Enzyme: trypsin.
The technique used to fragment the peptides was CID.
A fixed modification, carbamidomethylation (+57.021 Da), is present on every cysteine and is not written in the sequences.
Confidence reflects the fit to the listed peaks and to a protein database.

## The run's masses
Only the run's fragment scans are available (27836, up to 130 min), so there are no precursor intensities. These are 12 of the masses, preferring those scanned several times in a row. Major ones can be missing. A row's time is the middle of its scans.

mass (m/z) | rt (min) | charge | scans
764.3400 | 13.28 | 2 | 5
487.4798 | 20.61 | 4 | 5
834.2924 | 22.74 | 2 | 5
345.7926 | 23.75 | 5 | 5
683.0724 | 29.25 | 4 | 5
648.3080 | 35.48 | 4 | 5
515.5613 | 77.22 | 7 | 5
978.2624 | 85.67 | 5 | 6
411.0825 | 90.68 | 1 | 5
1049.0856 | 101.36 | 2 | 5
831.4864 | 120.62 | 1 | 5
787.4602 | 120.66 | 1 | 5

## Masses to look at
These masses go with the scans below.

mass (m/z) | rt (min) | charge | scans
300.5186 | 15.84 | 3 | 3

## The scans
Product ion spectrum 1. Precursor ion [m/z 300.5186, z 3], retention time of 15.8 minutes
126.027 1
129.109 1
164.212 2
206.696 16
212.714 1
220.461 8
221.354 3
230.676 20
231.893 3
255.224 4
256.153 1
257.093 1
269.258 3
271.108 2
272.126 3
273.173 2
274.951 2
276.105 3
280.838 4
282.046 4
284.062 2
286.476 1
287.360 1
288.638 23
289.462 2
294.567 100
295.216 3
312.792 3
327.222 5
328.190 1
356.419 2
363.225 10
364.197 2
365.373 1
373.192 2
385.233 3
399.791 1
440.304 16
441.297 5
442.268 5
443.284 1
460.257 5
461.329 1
Peak annotations: [(272.13, "y2-H2O"), (327.22, "b3"), (363.23, "b7²⁺"), (440.30, "b4"), (460.26, "y4")]
Top hit: AVRIVADR
Conf.: 90%

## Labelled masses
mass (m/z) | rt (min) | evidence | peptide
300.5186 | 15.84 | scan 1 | AVRIVADR